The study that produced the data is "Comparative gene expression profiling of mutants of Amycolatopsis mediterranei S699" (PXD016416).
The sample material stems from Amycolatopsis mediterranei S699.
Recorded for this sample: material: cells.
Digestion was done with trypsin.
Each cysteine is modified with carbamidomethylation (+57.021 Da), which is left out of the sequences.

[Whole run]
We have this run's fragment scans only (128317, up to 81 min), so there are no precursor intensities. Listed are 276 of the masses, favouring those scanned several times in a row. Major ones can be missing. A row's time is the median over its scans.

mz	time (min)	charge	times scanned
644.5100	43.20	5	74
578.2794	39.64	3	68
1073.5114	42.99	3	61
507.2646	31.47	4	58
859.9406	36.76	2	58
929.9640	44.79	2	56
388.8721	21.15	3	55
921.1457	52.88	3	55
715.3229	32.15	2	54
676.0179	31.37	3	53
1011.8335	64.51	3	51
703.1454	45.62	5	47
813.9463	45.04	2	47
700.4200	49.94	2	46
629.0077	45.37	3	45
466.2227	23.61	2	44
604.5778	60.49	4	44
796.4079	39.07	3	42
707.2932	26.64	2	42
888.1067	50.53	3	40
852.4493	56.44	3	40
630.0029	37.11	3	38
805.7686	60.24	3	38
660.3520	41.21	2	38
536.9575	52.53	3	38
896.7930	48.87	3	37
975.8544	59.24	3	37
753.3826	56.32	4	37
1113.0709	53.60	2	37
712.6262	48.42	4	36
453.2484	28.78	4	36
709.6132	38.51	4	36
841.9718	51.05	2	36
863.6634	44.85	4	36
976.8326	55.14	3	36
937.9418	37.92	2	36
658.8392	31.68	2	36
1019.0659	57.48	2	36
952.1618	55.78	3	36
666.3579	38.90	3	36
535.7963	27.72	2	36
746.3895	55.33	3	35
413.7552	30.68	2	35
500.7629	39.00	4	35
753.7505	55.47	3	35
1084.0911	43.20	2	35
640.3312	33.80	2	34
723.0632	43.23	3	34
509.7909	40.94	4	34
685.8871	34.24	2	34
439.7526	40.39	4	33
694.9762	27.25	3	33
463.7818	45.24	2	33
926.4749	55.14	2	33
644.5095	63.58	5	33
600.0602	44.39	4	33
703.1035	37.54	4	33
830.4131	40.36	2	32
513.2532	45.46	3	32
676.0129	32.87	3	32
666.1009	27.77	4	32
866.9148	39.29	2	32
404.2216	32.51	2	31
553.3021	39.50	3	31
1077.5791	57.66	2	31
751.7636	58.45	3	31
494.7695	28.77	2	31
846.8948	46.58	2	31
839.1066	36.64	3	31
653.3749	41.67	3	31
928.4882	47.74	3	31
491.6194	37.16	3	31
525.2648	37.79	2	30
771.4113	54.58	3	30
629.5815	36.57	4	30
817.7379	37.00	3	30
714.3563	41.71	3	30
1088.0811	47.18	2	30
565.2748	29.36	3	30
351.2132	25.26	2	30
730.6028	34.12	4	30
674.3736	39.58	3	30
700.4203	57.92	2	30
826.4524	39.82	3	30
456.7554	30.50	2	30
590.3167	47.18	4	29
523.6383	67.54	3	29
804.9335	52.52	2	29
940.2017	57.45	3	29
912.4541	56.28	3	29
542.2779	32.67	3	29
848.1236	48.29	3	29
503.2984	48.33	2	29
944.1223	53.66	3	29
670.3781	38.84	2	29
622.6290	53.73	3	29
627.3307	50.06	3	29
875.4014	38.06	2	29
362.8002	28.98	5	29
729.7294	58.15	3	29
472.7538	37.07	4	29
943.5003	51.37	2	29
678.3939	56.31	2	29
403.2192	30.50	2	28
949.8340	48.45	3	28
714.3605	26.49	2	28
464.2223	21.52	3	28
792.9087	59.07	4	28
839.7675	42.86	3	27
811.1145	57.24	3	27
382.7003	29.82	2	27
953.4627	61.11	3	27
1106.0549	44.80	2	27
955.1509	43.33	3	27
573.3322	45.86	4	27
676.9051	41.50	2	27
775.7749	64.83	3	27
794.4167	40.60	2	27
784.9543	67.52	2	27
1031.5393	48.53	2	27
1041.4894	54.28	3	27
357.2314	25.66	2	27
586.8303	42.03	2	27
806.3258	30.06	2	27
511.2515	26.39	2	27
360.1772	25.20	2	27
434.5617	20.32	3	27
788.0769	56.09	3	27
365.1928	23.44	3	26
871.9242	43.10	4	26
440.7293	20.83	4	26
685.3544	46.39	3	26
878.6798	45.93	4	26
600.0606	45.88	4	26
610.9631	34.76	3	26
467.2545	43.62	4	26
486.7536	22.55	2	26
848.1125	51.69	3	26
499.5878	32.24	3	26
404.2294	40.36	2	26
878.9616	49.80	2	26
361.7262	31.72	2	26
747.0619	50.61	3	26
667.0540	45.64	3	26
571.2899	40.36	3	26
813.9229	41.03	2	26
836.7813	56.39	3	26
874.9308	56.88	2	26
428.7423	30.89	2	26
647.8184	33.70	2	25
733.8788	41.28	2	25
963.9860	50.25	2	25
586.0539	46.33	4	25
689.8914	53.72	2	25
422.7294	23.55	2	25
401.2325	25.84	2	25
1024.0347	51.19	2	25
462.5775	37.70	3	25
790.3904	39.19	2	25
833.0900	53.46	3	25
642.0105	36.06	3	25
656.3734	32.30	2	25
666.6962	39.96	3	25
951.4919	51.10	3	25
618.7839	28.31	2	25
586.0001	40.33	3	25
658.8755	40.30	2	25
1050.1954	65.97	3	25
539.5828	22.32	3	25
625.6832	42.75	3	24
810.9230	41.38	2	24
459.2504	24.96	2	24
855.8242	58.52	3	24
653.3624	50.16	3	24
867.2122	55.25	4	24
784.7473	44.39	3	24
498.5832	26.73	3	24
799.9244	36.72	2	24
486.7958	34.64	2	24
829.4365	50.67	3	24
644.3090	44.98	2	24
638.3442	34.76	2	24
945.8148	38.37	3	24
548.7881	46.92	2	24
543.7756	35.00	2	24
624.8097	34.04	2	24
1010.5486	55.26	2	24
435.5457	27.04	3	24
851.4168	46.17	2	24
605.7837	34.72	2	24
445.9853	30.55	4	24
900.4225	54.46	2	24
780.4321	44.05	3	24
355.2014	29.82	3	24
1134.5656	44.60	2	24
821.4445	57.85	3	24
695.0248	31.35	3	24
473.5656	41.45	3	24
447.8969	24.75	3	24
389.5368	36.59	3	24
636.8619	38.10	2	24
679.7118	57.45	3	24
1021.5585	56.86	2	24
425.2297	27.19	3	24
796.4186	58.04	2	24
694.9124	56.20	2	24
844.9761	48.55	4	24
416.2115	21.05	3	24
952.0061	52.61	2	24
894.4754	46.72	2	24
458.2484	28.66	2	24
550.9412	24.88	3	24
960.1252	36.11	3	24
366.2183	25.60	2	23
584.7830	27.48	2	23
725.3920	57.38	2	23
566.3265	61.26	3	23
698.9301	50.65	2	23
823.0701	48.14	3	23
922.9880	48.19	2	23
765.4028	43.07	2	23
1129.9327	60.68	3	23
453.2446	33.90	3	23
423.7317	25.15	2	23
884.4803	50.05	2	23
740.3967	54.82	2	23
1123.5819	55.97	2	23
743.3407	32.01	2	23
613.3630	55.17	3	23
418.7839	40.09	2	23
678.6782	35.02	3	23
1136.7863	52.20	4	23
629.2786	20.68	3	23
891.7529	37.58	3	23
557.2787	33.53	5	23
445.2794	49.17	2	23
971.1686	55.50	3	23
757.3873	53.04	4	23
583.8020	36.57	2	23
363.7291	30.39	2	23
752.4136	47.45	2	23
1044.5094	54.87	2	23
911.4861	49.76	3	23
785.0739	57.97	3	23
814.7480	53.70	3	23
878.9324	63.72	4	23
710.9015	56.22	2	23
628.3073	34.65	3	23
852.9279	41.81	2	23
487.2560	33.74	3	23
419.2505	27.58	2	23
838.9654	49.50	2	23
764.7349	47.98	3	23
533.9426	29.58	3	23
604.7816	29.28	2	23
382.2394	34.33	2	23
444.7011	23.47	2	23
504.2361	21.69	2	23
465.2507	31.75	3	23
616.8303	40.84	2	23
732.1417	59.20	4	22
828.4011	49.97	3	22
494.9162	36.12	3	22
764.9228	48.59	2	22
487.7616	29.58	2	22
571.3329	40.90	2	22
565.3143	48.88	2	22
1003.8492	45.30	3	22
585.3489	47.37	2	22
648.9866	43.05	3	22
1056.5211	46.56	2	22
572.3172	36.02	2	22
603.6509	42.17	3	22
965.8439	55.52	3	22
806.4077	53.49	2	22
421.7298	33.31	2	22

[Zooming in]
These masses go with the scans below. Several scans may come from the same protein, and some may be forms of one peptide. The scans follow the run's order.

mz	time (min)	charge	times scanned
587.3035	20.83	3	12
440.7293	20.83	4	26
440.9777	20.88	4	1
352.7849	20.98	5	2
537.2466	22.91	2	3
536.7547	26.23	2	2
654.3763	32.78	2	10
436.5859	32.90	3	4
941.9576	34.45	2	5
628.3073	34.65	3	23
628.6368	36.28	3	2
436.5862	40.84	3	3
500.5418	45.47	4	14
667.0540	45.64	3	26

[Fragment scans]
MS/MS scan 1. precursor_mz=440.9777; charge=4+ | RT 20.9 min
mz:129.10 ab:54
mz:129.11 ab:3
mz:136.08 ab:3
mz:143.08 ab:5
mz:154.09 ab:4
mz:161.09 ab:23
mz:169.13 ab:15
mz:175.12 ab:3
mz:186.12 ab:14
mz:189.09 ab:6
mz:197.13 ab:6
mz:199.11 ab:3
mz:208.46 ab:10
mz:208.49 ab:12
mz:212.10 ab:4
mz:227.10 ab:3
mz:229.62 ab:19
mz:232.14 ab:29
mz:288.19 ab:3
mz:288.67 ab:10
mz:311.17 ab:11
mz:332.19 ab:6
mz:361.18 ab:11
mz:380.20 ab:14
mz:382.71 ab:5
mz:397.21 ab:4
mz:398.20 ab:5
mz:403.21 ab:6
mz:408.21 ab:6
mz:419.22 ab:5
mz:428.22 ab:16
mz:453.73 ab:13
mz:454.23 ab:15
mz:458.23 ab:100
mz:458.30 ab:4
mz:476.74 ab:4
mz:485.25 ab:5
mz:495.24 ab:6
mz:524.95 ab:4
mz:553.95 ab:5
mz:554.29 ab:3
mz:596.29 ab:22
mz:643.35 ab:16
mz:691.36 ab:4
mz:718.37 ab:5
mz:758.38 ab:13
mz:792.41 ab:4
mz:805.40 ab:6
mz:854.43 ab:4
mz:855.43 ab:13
Top hit: TSGGRHPVNPN(+0.98)GKPEGR, high
Annotation:
ion	m/z
a2	161.09
internal PV-CO	169.13
y1	175.12
internal GK	186.12
b2	189.09
internal PV	197.13
internal PE-CO	199.11
internal NP	212.10
internal PE	227.10
y4 2+	229.62
y2	232.14
internal PVN	311.17
y3	361.18
internal PN(+0.98)GK	398.20
internal GGRH	408.21
y8-H2O 2+	419.22
y8 2+	428.22
b9 2+	453.73
y4	458.23
y9-NH3 2+	476.74
y9 2+	485.25
y15 3+	524.95
y16 3+	553.95
b6	596.29
y6	643.35
y7	758.38
b8	792.41
y8	855.43

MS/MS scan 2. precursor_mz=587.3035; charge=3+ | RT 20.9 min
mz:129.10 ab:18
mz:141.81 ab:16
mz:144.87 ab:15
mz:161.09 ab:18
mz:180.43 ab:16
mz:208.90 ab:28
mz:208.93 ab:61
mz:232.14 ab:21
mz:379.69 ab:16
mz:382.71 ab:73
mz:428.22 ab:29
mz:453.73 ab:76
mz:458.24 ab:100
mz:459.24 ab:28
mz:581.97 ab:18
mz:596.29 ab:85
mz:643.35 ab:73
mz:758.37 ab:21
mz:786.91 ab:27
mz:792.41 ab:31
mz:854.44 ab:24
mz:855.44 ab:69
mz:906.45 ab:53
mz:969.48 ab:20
Compared with scan 1, the neutral mass is about 0.99 Da lighter. Shared peaks include scan 1's b6, b8, b9 2+, y2, y4 and y6. Moved by the same mass: scan 1's y8 to 854.44.
Top hit: TSGGRHPVNPNGKPEGR, fairly high
Annotation:
ion	m/z
a2	161.09
y2	232.14
b9 2+	453.73
y4	458.24
b5	459.24
b6	596.29
y6	643.35
b8	792.41
y8	854.44
b9	906.45

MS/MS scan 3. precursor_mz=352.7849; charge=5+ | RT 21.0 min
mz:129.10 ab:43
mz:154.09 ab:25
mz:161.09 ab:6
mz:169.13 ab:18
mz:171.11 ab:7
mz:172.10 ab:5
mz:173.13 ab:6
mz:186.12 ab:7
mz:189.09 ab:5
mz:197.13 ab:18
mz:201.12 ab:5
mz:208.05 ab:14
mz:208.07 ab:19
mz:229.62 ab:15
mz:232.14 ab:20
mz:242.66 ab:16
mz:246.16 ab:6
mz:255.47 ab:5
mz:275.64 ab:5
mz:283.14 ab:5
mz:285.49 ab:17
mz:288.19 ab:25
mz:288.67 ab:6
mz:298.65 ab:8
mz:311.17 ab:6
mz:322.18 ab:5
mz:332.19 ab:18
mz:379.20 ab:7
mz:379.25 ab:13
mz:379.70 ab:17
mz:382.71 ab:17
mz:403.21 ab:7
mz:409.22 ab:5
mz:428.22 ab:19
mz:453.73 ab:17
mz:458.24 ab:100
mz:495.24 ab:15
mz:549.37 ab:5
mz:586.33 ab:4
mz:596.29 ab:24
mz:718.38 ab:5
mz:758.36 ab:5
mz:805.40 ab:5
The same neutral mass as scan 2, in a different charge state and at about the same time. Shared peaks include that scan's b6, b9 2+, y2 and y4.
Top hit: TSGGRHPVNPNGKPEGR, high
Annotation:
ion	m/z
a2	161.09
b2	189.09
y4 2+	229.62
y2	232.14
y8 3+	285.49
b6 2+	298.65
internal PVN	311.17
y6 2+	322.18
y7 2+	379.20
b9 2+	453.73
y4	458.24
y5	586.33
b6	596.29

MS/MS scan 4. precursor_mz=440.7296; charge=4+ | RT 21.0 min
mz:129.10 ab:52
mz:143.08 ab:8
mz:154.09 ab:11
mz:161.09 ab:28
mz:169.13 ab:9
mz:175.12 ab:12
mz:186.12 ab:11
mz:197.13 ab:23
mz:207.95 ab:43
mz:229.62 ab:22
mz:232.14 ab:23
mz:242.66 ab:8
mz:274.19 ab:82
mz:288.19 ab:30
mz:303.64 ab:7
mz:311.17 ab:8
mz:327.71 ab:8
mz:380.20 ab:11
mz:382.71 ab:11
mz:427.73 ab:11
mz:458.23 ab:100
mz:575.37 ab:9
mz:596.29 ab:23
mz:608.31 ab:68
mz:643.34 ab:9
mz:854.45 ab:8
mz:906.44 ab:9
The same neutral mass as scan 2, in a different charge state and at about the same time. Shared peaks include that scan's b6, b9, y2, y4, y6 and y8.
Top hit: TSGGRHPVNPNGKPEGR, fairly high
Annotation:
ion	m/z
a2	161.09
y1	175.12
y4 2+	229.62
y2	232.14
internal PVN	311.17
y8 2+	427.73
y4	458.23
b6	596.29
y6	643.34
y8	854.45
b9	906.44

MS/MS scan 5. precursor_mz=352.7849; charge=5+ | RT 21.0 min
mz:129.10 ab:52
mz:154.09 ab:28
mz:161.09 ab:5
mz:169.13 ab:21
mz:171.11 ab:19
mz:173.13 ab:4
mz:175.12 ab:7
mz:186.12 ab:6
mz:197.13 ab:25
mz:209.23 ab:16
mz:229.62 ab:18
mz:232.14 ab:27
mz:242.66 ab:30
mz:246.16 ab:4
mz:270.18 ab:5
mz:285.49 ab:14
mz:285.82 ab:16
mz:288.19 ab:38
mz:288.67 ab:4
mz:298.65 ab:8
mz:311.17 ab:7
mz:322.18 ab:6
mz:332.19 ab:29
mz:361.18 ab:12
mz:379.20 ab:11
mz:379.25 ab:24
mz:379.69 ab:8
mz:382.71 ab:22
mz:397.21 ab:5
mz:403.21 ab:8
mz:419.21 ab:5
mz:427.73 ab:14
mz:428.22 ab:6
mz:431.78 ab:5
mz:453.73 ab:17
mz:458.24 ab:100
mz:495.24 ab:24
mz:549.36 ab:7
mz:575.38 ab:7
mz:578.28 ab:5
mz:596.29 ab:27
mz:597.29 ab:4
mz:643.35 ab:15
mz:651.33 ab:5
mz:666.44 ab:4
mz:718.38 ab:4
The same precursor as scan 3 and at about the same time. Shared peaks include that scan's b6 2+, b9 2+, y2, y4, y4 2+, y6 2+, y7 2+ and y8 3+.
Top hit: TSGGRHPVNPNGKPEGR, high
Annotation:
ion	m/z
a2	161.09
internal PV-CO	169.13
y1	175.12
internal GK	186.12
internal PV	197.13
y4 2+	229.62
y2	232.14
y8 3+	285.49
b6 2+	298.65
internal PVN	311.17
y6 2+	322.18
y3	361.18
y7 2+	379.20
y8-NH3 2+	419.21
y8 2+	427.73
b9 2+	453.73
y4	458.24
b6-H2O	578.28
b6	596.29
y6	643.35
y12 2+	651.33

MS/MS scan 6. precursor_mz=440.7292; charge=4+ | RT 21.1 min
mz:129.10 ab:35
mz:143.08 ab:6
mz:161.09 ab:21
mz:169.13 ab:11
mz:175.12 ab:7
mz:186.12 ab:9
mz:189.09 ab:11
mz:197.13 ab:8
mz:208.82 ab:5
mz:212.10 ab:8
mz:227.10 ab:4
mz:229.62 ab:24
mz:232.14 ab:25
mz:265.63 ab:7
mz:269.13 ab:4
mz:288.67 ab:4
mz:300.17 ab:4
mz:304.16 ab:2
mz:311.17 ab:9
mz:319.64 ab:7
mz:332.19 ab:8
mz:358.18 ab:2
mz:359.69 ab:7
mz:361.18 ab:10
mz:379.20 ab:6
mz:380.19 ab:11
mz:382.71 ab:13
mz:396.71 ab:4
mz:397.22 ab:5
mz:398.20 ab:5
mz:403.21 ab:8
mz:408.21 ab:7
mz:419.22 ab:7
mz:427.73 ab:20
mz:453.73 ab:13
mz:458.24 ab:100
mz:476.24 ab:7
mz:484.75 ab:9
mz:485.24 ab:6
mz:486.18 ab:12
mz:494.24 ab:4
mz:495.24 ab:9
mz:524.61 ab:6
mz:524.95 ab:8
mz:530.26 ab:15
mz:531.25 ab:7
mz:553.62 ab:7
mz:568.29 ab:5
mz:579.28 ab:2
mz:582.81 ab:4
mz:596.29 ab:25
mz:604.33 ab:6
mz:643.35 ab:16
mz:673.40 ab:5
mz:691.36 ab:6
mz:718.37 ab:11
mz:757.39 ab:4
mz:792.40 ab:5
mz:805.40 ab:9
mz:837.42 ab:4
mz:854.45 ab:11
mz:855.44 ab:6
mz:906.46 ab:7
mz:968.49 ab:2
Same neutral mass as scan 3, in a different charge state and at about the same time. The peaks in common include that scan's b2, b6, b9 2+, y2, y4, y4 2+ and y7 2+.
Top hit: TSGGRHPVNPNGKPEGR, high
Annotation:
ion	m/z
a2	161.09
internal PV-CO	169.13
y1	175.12
internal GK	186.12
b2	189.09
internal PV	197.13
internal NP	212.10
internal PE	227.10
y4 2+	229.62
y2	232.14
internal PNG	269.13
internal PVN	311.17
internal SGGR	358.18
y3	361.18
y7 2+	379.20
b8 2+	396.71
internal PNGK	397.22
internal GGRH	408.21
y8-NH3 2+	419.22
y8 2+	427.73
b9 2+	453.73
y4	458.24
y9-NH3 2+	476.24
y9 2+	484.75
y15 3+	524.61
y15 3+ M+1	524.95
y16 3+	553.62
a6	568.29
b12-NH3 2+	579.28
y11 2+	582.81
b6	596.29
y6	643.35
b14-H2O 2+	691.36
y7	757.39
b8	792.40
y8-NH3	837.42
y8	854.45
b9	906.46
y9	968.49

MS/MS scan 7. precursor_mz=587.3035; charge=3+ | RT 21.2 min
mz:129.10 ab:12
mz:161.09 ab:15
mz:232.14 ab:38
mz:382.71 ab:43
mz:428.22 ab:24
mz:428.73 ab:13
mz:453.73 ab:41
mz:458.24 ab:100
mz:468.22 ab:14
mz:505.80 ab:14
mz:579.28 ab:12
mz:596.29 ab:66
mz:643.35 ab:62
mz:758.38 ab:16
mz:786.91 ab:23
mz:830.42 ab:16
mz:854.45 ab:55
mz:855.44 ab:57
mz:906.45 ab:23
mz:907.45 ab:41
The same precursor as scan 2 and at about the same time. Recurring here: scan 2's b6, b9, b9 2+, y2, y4, y6 and y8.
Top hit: TSGGRHPVNPNGKPEGR, fairly high
Annotation:
ion	m/z
a2	161.09
y2	232.14
b9 2+	453.73
y4	458.24
b12-NH3 2+	579.28
b6	596.29
y6	643.35
y8	854.45
b9	906.45

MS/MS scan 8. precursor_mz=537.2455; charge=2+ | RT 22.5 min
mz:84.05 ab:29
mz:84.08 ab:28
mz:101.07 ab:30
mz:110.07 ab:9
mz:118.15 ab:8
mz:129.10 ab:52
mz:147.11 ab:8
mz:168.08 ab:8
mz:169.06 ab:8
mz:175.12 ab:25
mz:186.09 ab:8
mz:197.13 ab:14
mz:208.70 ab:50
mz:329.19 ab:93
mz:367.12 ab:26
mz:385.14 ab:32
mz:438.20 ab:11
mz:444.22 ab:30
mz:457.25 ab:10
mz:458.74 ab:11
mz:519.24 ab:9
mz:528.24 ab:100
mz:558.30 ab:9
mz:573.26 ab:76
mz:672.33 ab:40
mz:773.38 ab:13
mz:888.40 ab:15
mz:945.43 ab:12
Top hit: QGDTVEN(+0.98)GPR, high
Annotation:
ion	m/z
imm(E-H2O)	84.05
a1	101.07
b2-H2O	168.08
b2-NH3	169.06
y1	175.12
b2	186.09
y3	329.19
b4-NH3	385.14
y4	444.22
precursor-H2O 2+	528.24
y5	573.26
y6	672.33
y7	773.38
y8	888.40
y9	945.43

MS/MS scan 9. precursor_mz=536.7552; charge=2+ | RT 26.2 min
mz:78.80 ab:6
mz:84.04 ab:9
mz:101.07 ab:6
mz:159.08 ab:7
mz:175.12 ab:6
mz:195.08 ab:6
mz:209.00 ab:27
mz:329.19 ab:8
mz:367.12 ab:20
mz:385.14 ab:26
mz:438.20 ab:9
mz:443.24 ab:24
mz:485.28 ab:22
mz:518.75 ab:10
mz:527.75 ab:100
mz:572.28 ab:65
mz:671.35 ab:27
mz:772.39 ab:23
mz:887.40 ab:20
Against scan 8, the neutral mass is about 0.98 Da lighter. Recurring here: scan 8's y1 and y3. Shifted by that mass: that scan's y4 to 443.24, y5 to 572.28, y6 to 671.35, y7 to 772.39.
Top hit: QGDTVENGPR, high
Annotation:
ion	m/z
imm(E-H2O)	84.04
a1	101.07
y1	175.12
y3	329.19
b4-NH3	385.14
y4	443.24
precursor-H2O 2+	527.75
y5	572.28
y6	671.35
y7	772.39

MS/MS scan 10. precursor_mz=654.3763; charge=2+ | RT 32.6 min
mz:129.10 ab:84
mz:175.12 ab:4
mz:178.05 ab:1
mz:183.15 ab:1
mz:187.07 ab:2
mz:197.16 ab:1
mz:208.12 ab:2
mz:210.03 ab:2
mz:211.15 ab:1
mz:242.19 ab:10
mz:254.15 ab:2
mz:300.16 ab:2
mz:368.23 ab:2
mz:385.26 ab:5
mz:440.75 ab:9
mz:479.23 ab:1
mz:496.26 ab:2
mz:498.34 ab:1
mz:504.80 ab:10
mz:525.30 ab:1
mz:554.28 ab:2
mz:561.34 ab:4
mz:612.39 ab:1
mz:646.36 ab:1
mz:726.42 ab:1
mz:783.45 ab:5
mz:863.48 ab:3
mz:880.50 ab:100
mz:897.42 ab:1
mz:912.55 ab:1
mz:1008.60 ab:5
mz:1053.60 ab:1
Top hit: ADIKPGNNLPLR, high
Annotation:
ion	m/z
y1	175.12
internal LP-CO	183.15
b2	187.07
internal LP	211.15
internal IK	242.19
b3	300.16
y3-NH3	368.23
y3	385.26
y8 2+	440.75
y4	498.34
y9 2+	504.80
b5	525.30
y10 2+	561.34
y5	612.39
y6	726.42
y7	783.45
y8-NH3	863.48
y8	880.50
y9	1008.60

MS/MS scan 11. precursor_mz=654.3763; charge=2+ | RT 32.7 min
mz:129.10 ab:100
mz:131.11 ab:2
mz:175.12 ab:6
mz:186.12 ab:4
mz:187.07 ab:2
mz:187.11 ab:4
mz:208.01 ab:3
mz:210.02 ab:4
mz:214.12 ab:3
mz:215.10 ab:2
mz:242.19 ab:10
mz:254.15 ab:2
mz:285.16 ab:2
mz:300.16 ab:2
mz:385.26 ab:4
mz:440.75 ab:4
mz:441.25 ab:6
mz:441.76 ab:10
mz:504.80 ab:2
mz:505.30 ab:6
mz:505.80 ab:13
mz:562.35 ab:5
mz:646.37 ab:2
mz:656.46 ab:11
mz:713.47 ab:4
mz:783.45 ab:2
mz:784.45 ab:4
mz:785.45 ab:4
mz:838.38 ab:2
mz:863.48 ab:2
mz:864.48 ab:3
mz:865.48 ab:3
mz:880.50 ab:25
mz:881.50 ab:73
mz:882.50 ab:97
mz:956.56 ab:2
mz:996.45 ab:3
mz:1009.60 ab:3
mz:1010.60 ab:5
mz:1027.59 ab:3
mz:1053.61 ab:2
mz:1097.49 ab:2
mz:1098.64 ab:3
The same precursor as scan 10 and at about the same time. Recurring here: scan 10's b2, b3, y1, y3, y7, y8, y8 2+ and y9 2+.
Top hit: ADIKPGNNLPLR, fairly high
Annotation:
ion	m/z
y1	175.12
b2	187.07
b3	300.16
y3	385.26
y8 2+	440.75
y9 2+	504.80
y7	783.45
y8-NH3	863.48
y8	880.50

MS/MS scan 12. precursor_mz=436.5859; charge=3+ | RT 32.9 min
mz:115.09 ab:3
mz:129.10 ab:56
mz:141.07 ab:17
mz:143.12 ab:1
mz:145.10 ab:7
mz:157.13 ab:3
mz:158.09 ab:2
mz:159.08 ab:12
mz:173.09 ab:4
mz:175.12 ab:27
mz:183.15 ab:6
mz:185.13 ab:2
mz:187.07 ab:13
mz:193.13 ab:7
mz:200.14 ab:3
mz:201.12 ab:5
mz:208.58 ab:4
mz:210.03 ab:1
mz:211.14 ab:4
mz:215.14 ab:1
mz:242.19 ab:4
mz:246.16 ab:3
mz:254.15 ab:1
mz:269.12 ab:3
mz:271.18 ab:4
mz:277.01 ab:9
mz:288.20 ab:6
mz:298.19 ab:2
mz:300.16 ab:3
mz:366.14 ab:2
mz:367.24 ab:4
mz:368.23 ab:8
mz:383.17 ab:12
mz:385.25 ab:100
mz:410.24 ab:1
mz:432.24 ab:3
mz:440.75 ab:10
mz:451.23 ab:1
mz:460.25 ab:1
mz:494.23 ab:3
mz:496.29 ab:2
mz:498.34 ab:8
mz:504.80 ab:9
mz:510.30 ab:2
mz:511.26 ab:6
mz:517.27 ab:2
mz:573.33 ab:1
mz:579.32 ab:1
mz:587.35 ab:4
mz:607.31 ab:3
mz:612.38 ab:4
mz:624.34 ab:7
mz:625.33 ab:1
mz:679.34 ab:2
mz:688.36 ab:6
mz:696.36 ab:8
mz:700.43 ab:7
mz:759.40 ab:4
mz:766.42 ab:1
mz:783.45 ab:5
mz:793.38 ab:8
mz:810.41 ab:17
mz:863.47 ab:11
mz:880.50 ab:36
The same neutral mass as scan 10, in a different charge state and at about the same time. Recurring here: that scan's y1, y3, y4, y5, y7, y8, y8 2+ and y9 2+.
Top hit: ADIKPGNNLPLR, high
Annotation:
ion	m/z
y1-NH3	158.09
a2	159.08
y1	175.12
internal LP-CO	183.15
b2	187.07
y3 2+	193.13
internal LP	211.14
internal IK	242.19
b5-H2O 2+	254.15
internal PGN	269.12
y2-NH3	271.18
y2	288.20
b3	300.16
y3-H2O	367.24
y3-NH3	368.23
internal PGNN	383.17
y3	385.25
b4-H2O	410.24
y8-NH3 2+	432.24
y8 2+	440.75
y4	498.34
y9 2+	504.80
y5	612.38
b7-NH3	679.34
b7	696.36
y7-NH3	766.42
y7	783.45
b8-NH3	793.38
b8	810.41
y8-NH3	863.47
y8	880.50
Another precursor seems to contribute: IADLVDAR [z=2] - b2 185.13, y2 246.16, y4 460.25, y5 573.33, y6 688.36, y7 759.40

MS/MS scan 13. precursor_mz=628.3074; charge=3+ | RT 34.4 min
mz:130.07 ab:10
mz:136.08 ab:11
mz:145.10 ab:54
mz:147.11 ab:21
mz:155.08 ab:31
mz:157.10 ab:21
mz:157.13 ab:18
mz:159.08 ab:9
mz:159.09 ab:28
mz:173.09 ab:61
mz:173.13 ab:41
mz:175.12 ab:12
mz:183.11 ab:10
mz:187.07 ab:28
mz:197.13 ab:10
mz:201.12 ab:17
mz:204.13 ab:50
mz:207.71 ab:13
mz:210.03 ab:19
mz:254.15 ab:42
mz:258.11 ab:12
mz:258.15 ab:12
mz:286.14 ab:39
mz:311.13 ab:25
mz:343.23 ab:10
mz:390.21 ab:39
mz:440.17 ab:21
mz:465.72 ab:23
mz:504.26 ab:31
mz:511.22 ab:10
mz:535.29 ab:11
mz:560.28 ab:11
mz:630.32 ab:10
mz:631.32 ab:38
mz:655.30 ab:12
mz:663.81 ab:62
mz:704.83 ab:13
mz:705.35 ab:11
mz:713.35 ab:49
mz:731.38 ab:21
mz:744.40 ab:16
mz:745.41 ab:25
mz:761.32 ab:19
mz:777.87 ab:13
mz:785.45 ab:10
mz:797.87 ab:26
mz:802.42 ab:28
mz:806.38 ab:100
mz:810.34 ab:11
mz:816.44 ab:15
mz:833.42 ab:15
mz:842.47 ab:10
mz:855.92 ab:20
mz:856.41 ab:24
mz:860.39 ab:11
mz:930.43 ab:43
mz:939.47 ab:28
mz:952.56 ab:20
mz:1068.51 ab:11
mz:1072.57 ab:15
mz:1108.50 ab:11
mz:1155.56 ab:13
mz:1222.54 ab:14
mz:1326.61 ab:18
Top hit: ATVGEVGNSEHANINWGK, high
Annotation:
ion	m/z
a2	145.10
y1	147.11
b2-H2O	155.08
internal VG	157.10
internal GE-CO	159.08
imm(W)	159.09
b2	173.09
internal TV-CO	173.13
internal TV-H2O	183.11
internal GE	187.07
internal TV	201.12
y2	204.13
b3-H2O	254.15
internal TVG	258.15
internal VGE	286.14
y3	390.21
y4	504.26
y12-NH3 2+	655.30
y12 2+	663.81
y13-NH3 2+	704.83
y13 2+	713.35
y6	731.38
y14 2+	777.87
y15-NH3 2+	797.87
y7	802.42
y15 2+	806.38
y16 2+	855.92
y16 2+ M+1	856.41
b17-NH3 2+	860.39
y8	939.47
y9	1068.51
y10	1155.56
y12	1326.61

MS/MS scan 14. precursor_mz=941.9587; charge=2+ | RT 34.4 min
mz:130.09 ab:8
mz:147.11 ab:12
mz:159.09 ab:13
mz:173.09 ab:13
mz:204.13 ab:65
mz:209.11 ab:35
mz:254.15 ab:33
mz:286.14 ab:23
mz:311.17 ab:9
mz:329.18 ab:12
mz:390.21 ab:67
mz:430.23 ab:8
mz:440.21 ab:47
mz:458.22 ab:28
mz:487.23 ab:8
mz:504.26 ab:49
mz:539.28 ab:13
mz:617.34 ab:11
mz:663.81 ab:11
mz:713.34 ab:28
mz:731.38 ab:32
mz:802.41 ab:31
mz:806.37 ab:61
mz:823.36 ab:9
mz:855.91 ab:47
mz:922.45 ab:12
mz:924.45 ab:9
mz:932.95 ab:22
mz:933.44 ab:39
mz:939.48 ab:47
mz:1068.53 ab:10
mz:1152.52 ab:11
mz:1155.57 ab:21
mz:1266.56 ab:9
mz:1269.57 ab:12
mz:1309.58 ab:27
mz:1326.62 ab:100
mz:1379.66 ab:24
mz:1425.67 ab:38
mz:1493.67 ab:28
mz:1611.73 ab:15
The same neutral mass as scan 13, at another charge and at about the same time. Shared peaks include scan 13's y8, y9, y10, y12, y12 2+, y13 2+, y15 2+ and y16 2+.
Top hit: ATVGEVGNSEHANINWGK, high
Annotation:
ion	m/z
y1-NH3	130.09
y1	147.11
imm(W)	159.09
b2	173.09
y2	204.13
b3-H2O	254.15
internal VGE	286.14
b4-H2O	311.17
b4	329.18
y3	390.21
a5	430.23
b5-H2O	440.21
b5	458.22
y4-NH3	487.23
y4	504.26
b6-H2O	539.28
y5	617.34
y12 2+	663.81
y13 2+	713.34
y6	731.38
y7	802.41
y15 2+	806.37
y16 2+	855.91
y8-NH3	922.45
precursor-H2O 2+	932.95
precursor-NH3 2+	933.44
y8	939.48
y9	1068.53
b12	1152.52
y10	1155.57
b13	1266.56
y12-NH3	1309.58
y12	1326.62
b14	1379.66
y13	1425.67
b15	1493.67
y15	1611.73

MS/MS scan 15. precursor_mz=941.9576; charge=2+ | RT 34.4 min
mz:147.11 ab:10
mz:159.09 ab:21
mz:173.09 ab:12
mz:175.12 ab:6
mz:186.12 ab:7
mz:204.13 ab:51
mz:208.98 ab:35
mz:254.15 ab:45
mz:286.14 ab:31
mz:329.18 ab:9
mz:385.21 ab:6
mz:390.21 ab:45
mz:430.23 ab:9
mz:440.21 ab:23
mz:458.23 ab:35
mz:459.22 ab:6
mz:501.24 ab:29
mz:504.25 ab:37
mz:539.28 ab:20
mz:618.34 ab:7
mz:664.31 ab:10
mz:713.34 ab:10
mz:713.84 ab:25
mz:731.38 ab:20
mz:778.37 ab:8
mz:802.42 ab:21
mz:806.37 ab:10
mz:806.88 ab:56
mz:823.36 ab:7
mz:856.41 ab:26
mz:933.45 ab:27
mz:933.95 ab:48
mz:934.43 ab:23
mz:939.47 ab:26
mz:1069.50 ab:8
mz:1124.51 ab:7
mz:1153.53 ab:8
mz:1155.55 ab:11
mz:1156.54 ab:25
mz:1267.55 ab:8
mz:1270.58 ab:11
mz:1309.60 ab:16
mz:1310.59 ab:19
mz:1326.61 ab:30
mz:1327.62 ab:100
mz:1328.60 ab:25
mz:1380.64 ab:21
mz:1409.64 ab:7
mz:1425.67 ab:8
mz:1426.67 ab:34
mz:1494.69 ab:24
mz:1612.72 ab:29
The same neutral mass as scan 13, at another charge and at about the same time. Recurring here: that scan's y4, y6, y7, y8, y10, y12, y13 2+ and y15 2+.
Top hit: ATVGEVGNSEHANINWGK, high
Annotation:
ion	m/z
y1	147.11
imm(W)	159.09
b2	173.09
y2-H2O	186.12
y2	204.13
b3-H2O	254.15
internal VGE	286.14
b4	329.18
internal VGEV	385.21
y3	390.21
a5	430.23
b5-H2O	440.21
b5	458.23
y4	504.25
b6-H2O	539.28
y13 2+	713.34
y6	731.38
y7	802.42
y15 2+	806.37
precursor-NH3 2+	933.45
precursor-NH3 2+ M+1	933.95
y8	939.47
y10	1155.55
y12-NH3	1309.60
y12	1326.61
y13	1425.67

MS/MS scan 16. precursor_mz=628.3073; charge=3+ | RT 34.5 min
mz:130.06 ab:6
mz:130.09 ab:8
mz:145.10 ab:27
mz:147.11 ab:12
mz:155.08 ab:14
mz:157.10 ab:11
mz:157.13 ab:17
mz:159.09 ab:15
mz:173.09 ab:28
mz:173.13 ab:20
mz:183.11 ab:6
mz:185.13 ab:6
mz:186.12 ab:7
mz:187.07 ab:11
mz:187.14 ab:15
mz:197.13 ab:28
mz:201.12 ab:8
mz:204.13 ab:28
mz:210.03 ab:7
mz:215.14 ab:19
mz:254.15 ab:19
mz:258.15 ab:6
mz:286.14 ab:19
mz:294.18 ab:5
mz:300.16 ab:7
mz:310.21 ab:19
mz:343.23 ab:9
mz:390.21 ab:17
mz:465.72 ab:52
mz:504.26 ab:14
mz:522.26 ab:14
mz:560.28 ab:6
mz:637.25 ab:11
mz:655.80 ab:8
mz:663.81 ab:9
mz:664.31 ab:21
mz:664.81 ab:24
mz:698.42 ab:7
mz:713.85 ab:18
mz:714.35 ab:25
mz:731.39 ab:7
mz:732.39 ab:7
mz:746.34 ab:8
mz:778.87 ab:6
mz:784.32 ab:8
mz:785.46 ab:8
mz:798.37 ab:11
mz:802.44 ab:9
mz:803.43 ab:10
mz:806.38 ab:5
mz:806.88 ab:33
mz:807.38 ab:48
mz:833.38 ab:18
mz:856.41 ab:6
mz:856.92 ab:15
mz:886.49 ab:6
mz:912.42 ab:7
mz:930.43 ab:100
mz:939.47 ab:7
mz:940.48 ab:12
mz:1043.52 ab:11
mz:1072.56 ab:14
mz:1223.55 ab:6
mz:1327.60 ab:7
Same precursor as scan 13 and at about the same time. The peaks in common include that scan's y1, y2, y3, y4, y6, y8, y12 2+ and y15 2+.
Top hit: ATVGEVGNSEHANINWGK, high
Annotation:
ion	m/z
y1-NH3	130.09
a2	145.10
y1	147.11
b2-H2O	155.08
imm(W)	159.09
b2	173.09
y2-H2O	186.12
y2	204.13
b3-H2O	254.15
internal TVG	258.15
internal VGE	286.14
y3	390.21
y4	504.26
y12 2+	663.81
y6-NH3	714.35
y6	731.39
b9-NH3	798.37
y15 2+	806.38
y8	939.47

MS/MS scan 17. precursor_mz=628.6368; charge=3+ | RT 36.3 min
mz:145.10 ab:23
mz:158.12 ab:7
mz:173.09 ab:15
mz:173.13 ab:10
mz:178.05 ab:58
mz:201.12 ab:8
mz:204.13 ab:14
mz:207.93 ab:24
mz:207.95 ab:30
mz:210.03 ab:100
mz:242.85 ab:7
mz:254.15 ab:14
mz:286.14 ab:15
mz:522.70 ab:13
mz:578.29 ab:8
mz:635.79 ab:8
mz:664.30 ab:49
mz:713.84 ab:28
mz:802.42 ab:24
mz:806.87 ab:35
Relative to scan 14, this peptide measures about 0.99 Da heavier. The peaks in common include scan 14's b2, y2 and y7. Moved by the same mass, divided by the ion's charge: scan 14's y12 2+ to 664.30, y13 2+ to 713.84, y15 2+ to 806.87.
Top hit: ATVGEVGN(+0.98)SEHANINWGK, medium
Annotation:
ion	m/z
a2	145.10
b2	173.09
internal TV-CO	173.13
internal TV	201.12
y2	204.13
b3-H2O	254.15
internal VGE	286.14
y11 2+	635.79
y12 2+	664.30
y13 2+	713.84
y7	802.42
y15 2+	806.87

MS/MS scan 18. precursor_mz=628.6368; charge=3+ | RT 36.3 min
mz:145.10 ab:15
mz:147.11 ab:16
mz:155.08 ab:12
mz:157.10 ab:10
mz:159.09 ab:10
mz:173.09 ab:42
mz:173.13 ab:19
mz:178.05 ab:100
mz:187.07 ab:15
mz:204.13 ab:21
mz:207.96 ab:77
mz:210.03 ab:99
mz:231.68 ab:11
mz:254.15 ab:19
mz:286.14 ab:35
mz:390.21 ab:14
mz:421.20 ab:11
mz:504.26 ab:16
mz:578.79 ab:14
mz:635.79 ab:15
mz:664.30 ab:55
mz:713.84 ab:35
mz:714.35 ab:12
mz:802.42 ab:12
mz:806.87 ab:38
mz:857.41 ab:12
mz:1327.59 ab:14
Relative to scan 14, the neutral mass is about 0.99 Da heavier. Recurring here: that scan's b2, y1, y2, y3, y4 and y7. Shifted by that mass, divided by the ion's charge: that scan's y12 to 1327.59, y12 2+ to 664.30, y13 2+ to 713.84, y15 2+ to 806.87.
Top hit: ATVGEVGN(+0.98)SEHANINWGK, fairly high
Annotation:
ion	m/z
a2	145.10
y1	147.11
b2-H2O	155.08
internal VG	157.10
imm(W)	159.09
b2	173.09
internal GE	187.07
y2	204.13
b3-H2O	254.15
internal VGE	286.14
y3	390.21
y4	504.26
y11 2+	635.79
y12 2+	664.30
y13 2+	713.84
y7	802.42
y15 2+	806.87
y12	1327.59

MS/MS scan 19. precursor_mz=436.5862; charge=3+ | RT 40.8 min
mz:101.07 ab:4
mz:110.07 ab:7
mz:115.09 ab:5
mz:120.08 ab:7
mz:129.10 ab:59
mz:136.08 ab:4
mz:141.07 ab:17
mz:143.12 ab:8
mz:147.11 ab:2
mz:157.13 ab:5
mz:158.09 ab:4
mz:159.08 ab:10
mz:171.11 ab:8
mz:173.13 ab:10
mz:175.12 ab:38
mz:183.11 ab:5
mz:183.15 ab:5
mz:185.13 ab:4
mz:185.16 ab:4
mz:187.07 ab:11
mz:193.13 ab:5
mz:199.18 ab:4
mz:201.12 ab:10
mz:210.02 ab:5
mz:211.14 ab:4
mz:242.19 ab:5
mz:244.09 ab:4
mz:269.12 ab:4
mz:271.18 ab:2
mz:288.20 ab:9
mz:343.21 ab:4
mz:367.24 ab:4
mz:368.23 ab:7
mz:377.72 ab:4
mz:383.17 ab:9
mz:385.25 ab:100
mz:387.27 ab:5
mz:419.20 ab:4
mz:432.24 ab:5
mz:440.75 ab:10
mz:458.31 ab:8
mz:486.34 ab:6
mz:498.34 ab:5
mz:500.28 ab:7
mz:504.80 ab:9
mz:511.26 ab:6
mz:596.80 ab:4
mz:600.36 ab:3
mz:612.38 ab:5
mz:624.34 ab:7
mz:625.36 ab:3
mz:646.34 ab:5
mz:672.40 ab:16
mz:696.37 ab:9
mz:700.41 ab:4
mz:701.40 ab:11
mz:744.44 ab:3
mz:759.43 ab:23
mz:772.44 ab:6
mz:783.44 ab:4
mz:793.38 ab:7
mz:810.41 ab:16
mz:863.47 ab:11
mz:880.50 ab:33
Same precursor as scan 12, but 8 min later. Recurring here: scan 12's y3, y3 2+, y4, y5, y7, y8, y8 2+ and y9 2+.
Top hit: ADIKPGNNLPLR, high
Annotation:
ion	m/z
y1-NH3	158.09
a2	159.08
y1	175.12
internal LP-CO	183.15
b2	187.07
y3 2+	193.13
internal LP	211.14
internal IK	242.19
internal PGN	269.12
y2-NH3	271.18
y2	288.20
y3-H2O	367.24
y3-NH3	368.23
internal PGNN	383.17
y3	385.25
y8-NH3 2+	432.24
y8 2+	440.75
y4	498.34
y9 2+	504.80
y5	612.38
b7	696.37
y7	783.44
b8-NH3	793.38
b8	810.41
y8-NH3	863.47
y8	880.50
Another precursor seems to contribute: LSGEVVLR [z=2] - b2 201.12, y3 387.27, y4 486.34, y6 672.40, y7 759.43

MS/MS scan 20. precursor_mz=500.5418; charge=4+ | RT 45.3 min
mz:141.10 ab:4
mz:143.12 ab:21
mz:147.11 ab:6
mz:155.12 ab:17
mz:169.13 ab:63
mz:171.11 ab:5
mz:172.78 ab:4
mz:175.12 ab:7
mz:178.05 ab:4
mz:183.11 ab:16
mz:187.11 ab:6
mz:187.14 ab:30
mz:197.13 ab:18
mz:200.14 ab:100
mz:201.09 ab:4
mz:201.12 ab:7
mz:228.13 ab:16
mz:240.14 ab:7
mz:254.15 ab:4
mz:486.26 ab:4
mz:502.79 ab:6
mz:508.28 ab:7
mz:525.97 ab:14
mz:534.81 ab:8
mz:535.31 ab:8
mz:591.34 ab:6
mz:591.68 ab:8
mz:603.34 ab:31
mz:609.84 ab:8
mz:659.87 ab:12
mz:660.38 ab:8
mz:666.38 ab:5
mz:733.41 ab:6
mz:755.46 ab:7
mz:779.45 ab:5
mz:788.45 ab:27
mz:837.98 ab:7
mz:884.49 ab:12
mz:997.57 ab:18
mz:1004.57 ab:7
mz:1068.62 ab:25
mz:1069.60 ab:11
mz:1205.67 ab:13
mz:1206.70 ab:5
Top hit: NIPVGTVIHAIELRPGGGAK, high
Annotation:
ion	m/z
y1	147.11
internal PV-CO	169.13
internal PV	197.13
a2	200.14
y2-NH3	201.12
b2	228.13
internal PVG	254.15
y6	486.26
y16 3+	525.97
y11 2+	534.81
y11 2+ M+1	535.31
y18 3+	591.34
y18 3+ M+1	591.68
y12 2+	603.34
y13 2+	659.87
y8	755.46
y16-H2O 2+	779.45
y16 2+	788.45
y17 2+	837.98
y9	884.49
y10	997.57
y11	1068.62
y12	1205.67

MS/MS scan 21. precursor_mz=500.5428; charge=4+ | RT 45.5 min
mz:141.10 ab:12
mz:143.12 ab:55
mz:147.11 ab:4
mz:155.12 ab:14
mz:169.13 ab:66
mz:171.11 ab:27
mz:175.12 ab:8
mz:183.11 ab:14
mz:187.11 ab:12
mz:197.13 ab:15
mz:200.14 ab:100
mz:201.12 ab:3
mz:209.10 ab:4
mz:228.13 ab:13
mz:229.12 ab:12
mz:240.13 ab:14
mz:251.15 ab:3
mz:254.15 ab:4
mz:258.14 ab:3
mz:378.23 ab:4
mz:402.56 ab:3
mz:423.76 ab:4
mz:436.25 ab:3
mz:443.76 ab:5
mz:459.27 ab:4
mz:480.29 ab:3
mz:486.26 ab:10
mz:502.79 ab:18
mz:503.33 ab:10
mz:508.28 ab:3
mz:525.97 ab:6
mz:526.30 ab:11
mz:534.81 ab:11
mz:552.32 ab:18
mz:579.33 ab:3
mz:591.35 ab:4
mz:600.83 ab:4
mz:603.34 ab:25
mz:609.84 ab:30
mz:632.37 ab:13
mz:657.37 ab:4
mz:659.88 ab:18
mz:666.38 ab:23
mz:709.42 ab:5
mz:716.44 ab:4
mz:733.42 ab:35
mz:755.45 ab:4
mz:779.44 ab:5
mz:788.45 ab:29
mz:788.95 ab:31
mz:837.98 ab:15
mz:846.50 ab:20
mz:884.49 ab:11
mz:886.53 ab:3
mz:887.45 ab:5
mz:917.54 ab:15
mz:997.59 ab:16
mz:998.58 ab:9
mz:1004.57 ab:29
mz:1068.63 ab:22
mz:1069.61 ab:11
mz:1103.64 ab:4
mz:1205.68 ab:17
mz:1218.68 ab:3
Same precursor as scan 20 and at about the same time. Recurring here: scan 20's y11 2+, y12, y12 2+, y13 2+, y16 2+, y16 3+, y17 2+ and y18 3+.
Top hit: NIPVGTVIHAIELRPGGGAK, high
Annotation:
ion	m/z
y1	147.11
a2	200.14
y2-NH3	201.12
b2	228.13
internal PVG	254.15
y3-NH3	258.14
y8 2+	378.23
y12 3+	402.56
y18 4+	443.76
y6	486.26
y16 3+	525.97
y11-NH3 2+	526.30
y11 2+	534.81
y18 3+	591.35
y12 2+	603.34
y13 2+	659.88
y14 2+	709.42
y8	755.45
y16-H2O 2+	779.44
y16 2+	788.45
y16 2+ M+1	788.95
y17 2+	837.98
y9	884.49
y10	997.59
y11	1068.63
y12	1205.68
Another precursor seems to contribute: AVIDVSALTESIKR [z=3] - b2 171.11, y1 175.12, y4 503.33, y5 632.37, y6 733.42, y7 846.50, y8 917.54, y9 1004.57, y10 1103.64

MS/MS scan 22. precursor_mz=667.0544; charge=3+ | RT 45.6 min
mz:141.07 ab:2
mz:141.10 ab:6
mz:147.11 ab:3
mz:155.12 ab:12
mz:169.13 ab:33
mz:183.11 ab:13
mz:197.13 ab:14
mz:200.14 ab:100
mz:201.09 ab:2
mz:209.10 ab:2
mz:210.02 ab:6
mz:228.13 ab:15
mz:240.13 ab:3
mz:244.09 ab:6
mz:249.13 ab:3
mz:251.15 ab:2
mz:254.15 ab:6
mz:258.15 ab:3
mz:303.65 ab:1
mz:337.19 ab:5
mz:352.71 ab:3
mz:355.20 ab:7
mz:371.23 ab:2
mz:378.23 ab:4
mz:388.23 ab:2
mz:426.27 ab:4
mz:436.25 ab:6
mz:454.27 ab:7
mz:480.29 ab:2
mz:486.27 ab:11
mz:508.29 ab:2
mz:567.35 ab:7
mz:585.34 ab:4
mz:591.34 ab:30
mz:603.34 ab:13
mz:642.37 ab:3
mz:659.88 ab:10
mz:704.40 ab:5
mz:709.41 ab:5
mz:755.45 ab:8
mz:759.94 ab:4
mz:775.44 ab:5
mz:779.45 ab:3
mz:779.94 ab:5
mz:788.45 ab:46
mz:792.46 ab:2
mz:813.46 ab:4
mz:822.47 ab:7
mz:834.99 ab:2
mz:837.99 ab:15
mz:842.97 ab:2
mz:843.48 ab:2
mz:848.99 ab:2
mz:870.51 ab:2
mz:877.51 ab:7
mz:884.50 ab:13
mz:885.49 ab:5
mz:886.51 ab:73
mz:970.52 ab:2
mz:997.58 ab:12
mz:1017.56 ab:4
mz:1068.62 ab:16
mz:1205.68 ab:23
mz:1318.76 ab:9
Same neutral mass as scan 21, in a different charge state and at about the same time. Recurring here: scan 21's y11, y12, y12 2+, y13 2+, y14 2+, y16 2+, y17 2+ and y18 3+.
Top hit: NIPVGTVIHAIELRPGGGAK, high
Annotation:
ion	m/z
y1	147.11
internal PV-CO	169.13
internal PV	197.13
a2	200.14
internal HA	209.10
b2	228.13
internal IH	251.15
internal PVG	254.15
y3-NH3	258.15
internal PVGT	355.20
internal GTVI	371.23
y8 2+	378.23
internal PVGTV	454.27
y6	486.27
y18 3+	591.34
y12 2+	603.34
y7	642.37
y13 2+	659.88
y14 2+	709.41
y8	755.45
y15 2+	759.94
y16-H2O 2+	779.45
y16-NH3 2+	779.94
y16 2+	788.45
y17 2+	837.99
y18-H2O 2+	877.51
y9	884.50
y18 2+	886.51
y10	997.58
y11	1068.62
y12	1205.68
y13	1318.76

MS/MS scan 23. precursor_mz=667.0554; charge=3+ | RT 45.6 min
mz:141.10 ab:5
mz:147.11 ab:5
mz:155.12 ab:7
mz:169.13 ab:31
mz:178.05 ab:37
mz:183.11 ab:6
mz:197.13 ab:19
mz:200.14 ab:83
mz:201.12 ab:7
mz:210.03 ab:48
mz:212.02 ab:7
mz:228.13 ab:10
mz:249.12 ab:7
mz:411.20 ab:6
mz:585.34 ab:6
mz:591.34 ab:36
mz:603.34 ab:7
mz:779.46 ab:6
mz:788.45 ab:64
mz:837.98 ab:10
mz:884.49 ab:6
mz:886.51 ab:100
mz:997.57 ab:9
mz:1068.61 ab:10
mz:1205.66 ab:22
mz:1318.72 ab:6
Same neutral mass as scan 21, at another charge and at about the same time. Shared peaks include scan 21's y9, y10, y11, y12, y12 2+, y16 2+, y17 2+ and y18 3+.
Top hit: NIPVGTVIHAIELRPGGGAK, fairly high
Annotation:
ion	m/z
y1	147.11
internal PV-CO	169.13
internal PV	197.13
a2	200.14
y2-NH3	201.12
b2	228.13
y18 3+	591.34
y12 2+	603.34
y16 2+	788.45
y17 2+	837.98
y9	884.49
y18 2+	886.51
y10	997.57
y11	1068.61
y12	1205.66

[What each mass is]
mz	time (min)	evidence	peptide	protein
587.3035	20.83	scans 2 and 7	TSGGRHPVNPNGKPEGR	rplB
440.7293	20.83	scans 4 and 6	TSGGRHPVNPNGKPEGR	rplB
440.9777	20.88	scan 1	TSGGRHPVNPN(+0.98)GKPEGR	rplB
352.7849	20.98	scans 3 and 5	TSGGRHPVNPNGKPEGR	rplB
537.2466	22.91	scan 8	QGDTVEN(+0.98)GPR	rplB
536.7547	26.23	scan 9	QGDTVENGPR	rplB
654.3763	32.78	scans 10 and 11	ADIKPGNNLPLR	rplB
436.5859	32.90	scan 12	ADIKPGNNLPLR	rplB
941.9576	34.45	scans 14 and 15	ATVGEVGNSEHANINWGK	rplB
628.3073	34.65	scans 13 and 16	ATVGEVGNSEHANINWGK	rplB
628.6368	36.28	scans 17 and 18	ATVGEVGN(+0.98)SEHANINWGK	rplB
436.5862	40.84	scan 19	ADIKPGNNLPLR	rplB
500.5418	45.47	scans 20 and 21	NIPVGTVIHAIELRPGGGAK	rplB
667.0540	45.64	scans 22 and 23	NIPVGTVIHAIELRPGGGAK	rplB

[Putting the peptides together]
- Scans 1, 2, 3, 4, 5, 6, 7, 8, 9, 10, 11, 12, 13, 14, 15, 16, 18, 19, 20, 21, 22 and 23: 5 peptides of Large ribosomal subunit protein uL2 (rplB, A0A9R0NRE5). These scans cover residues 113-154, 191-208 and 240-256 of its 278 residues. Scan 17 may belong here too.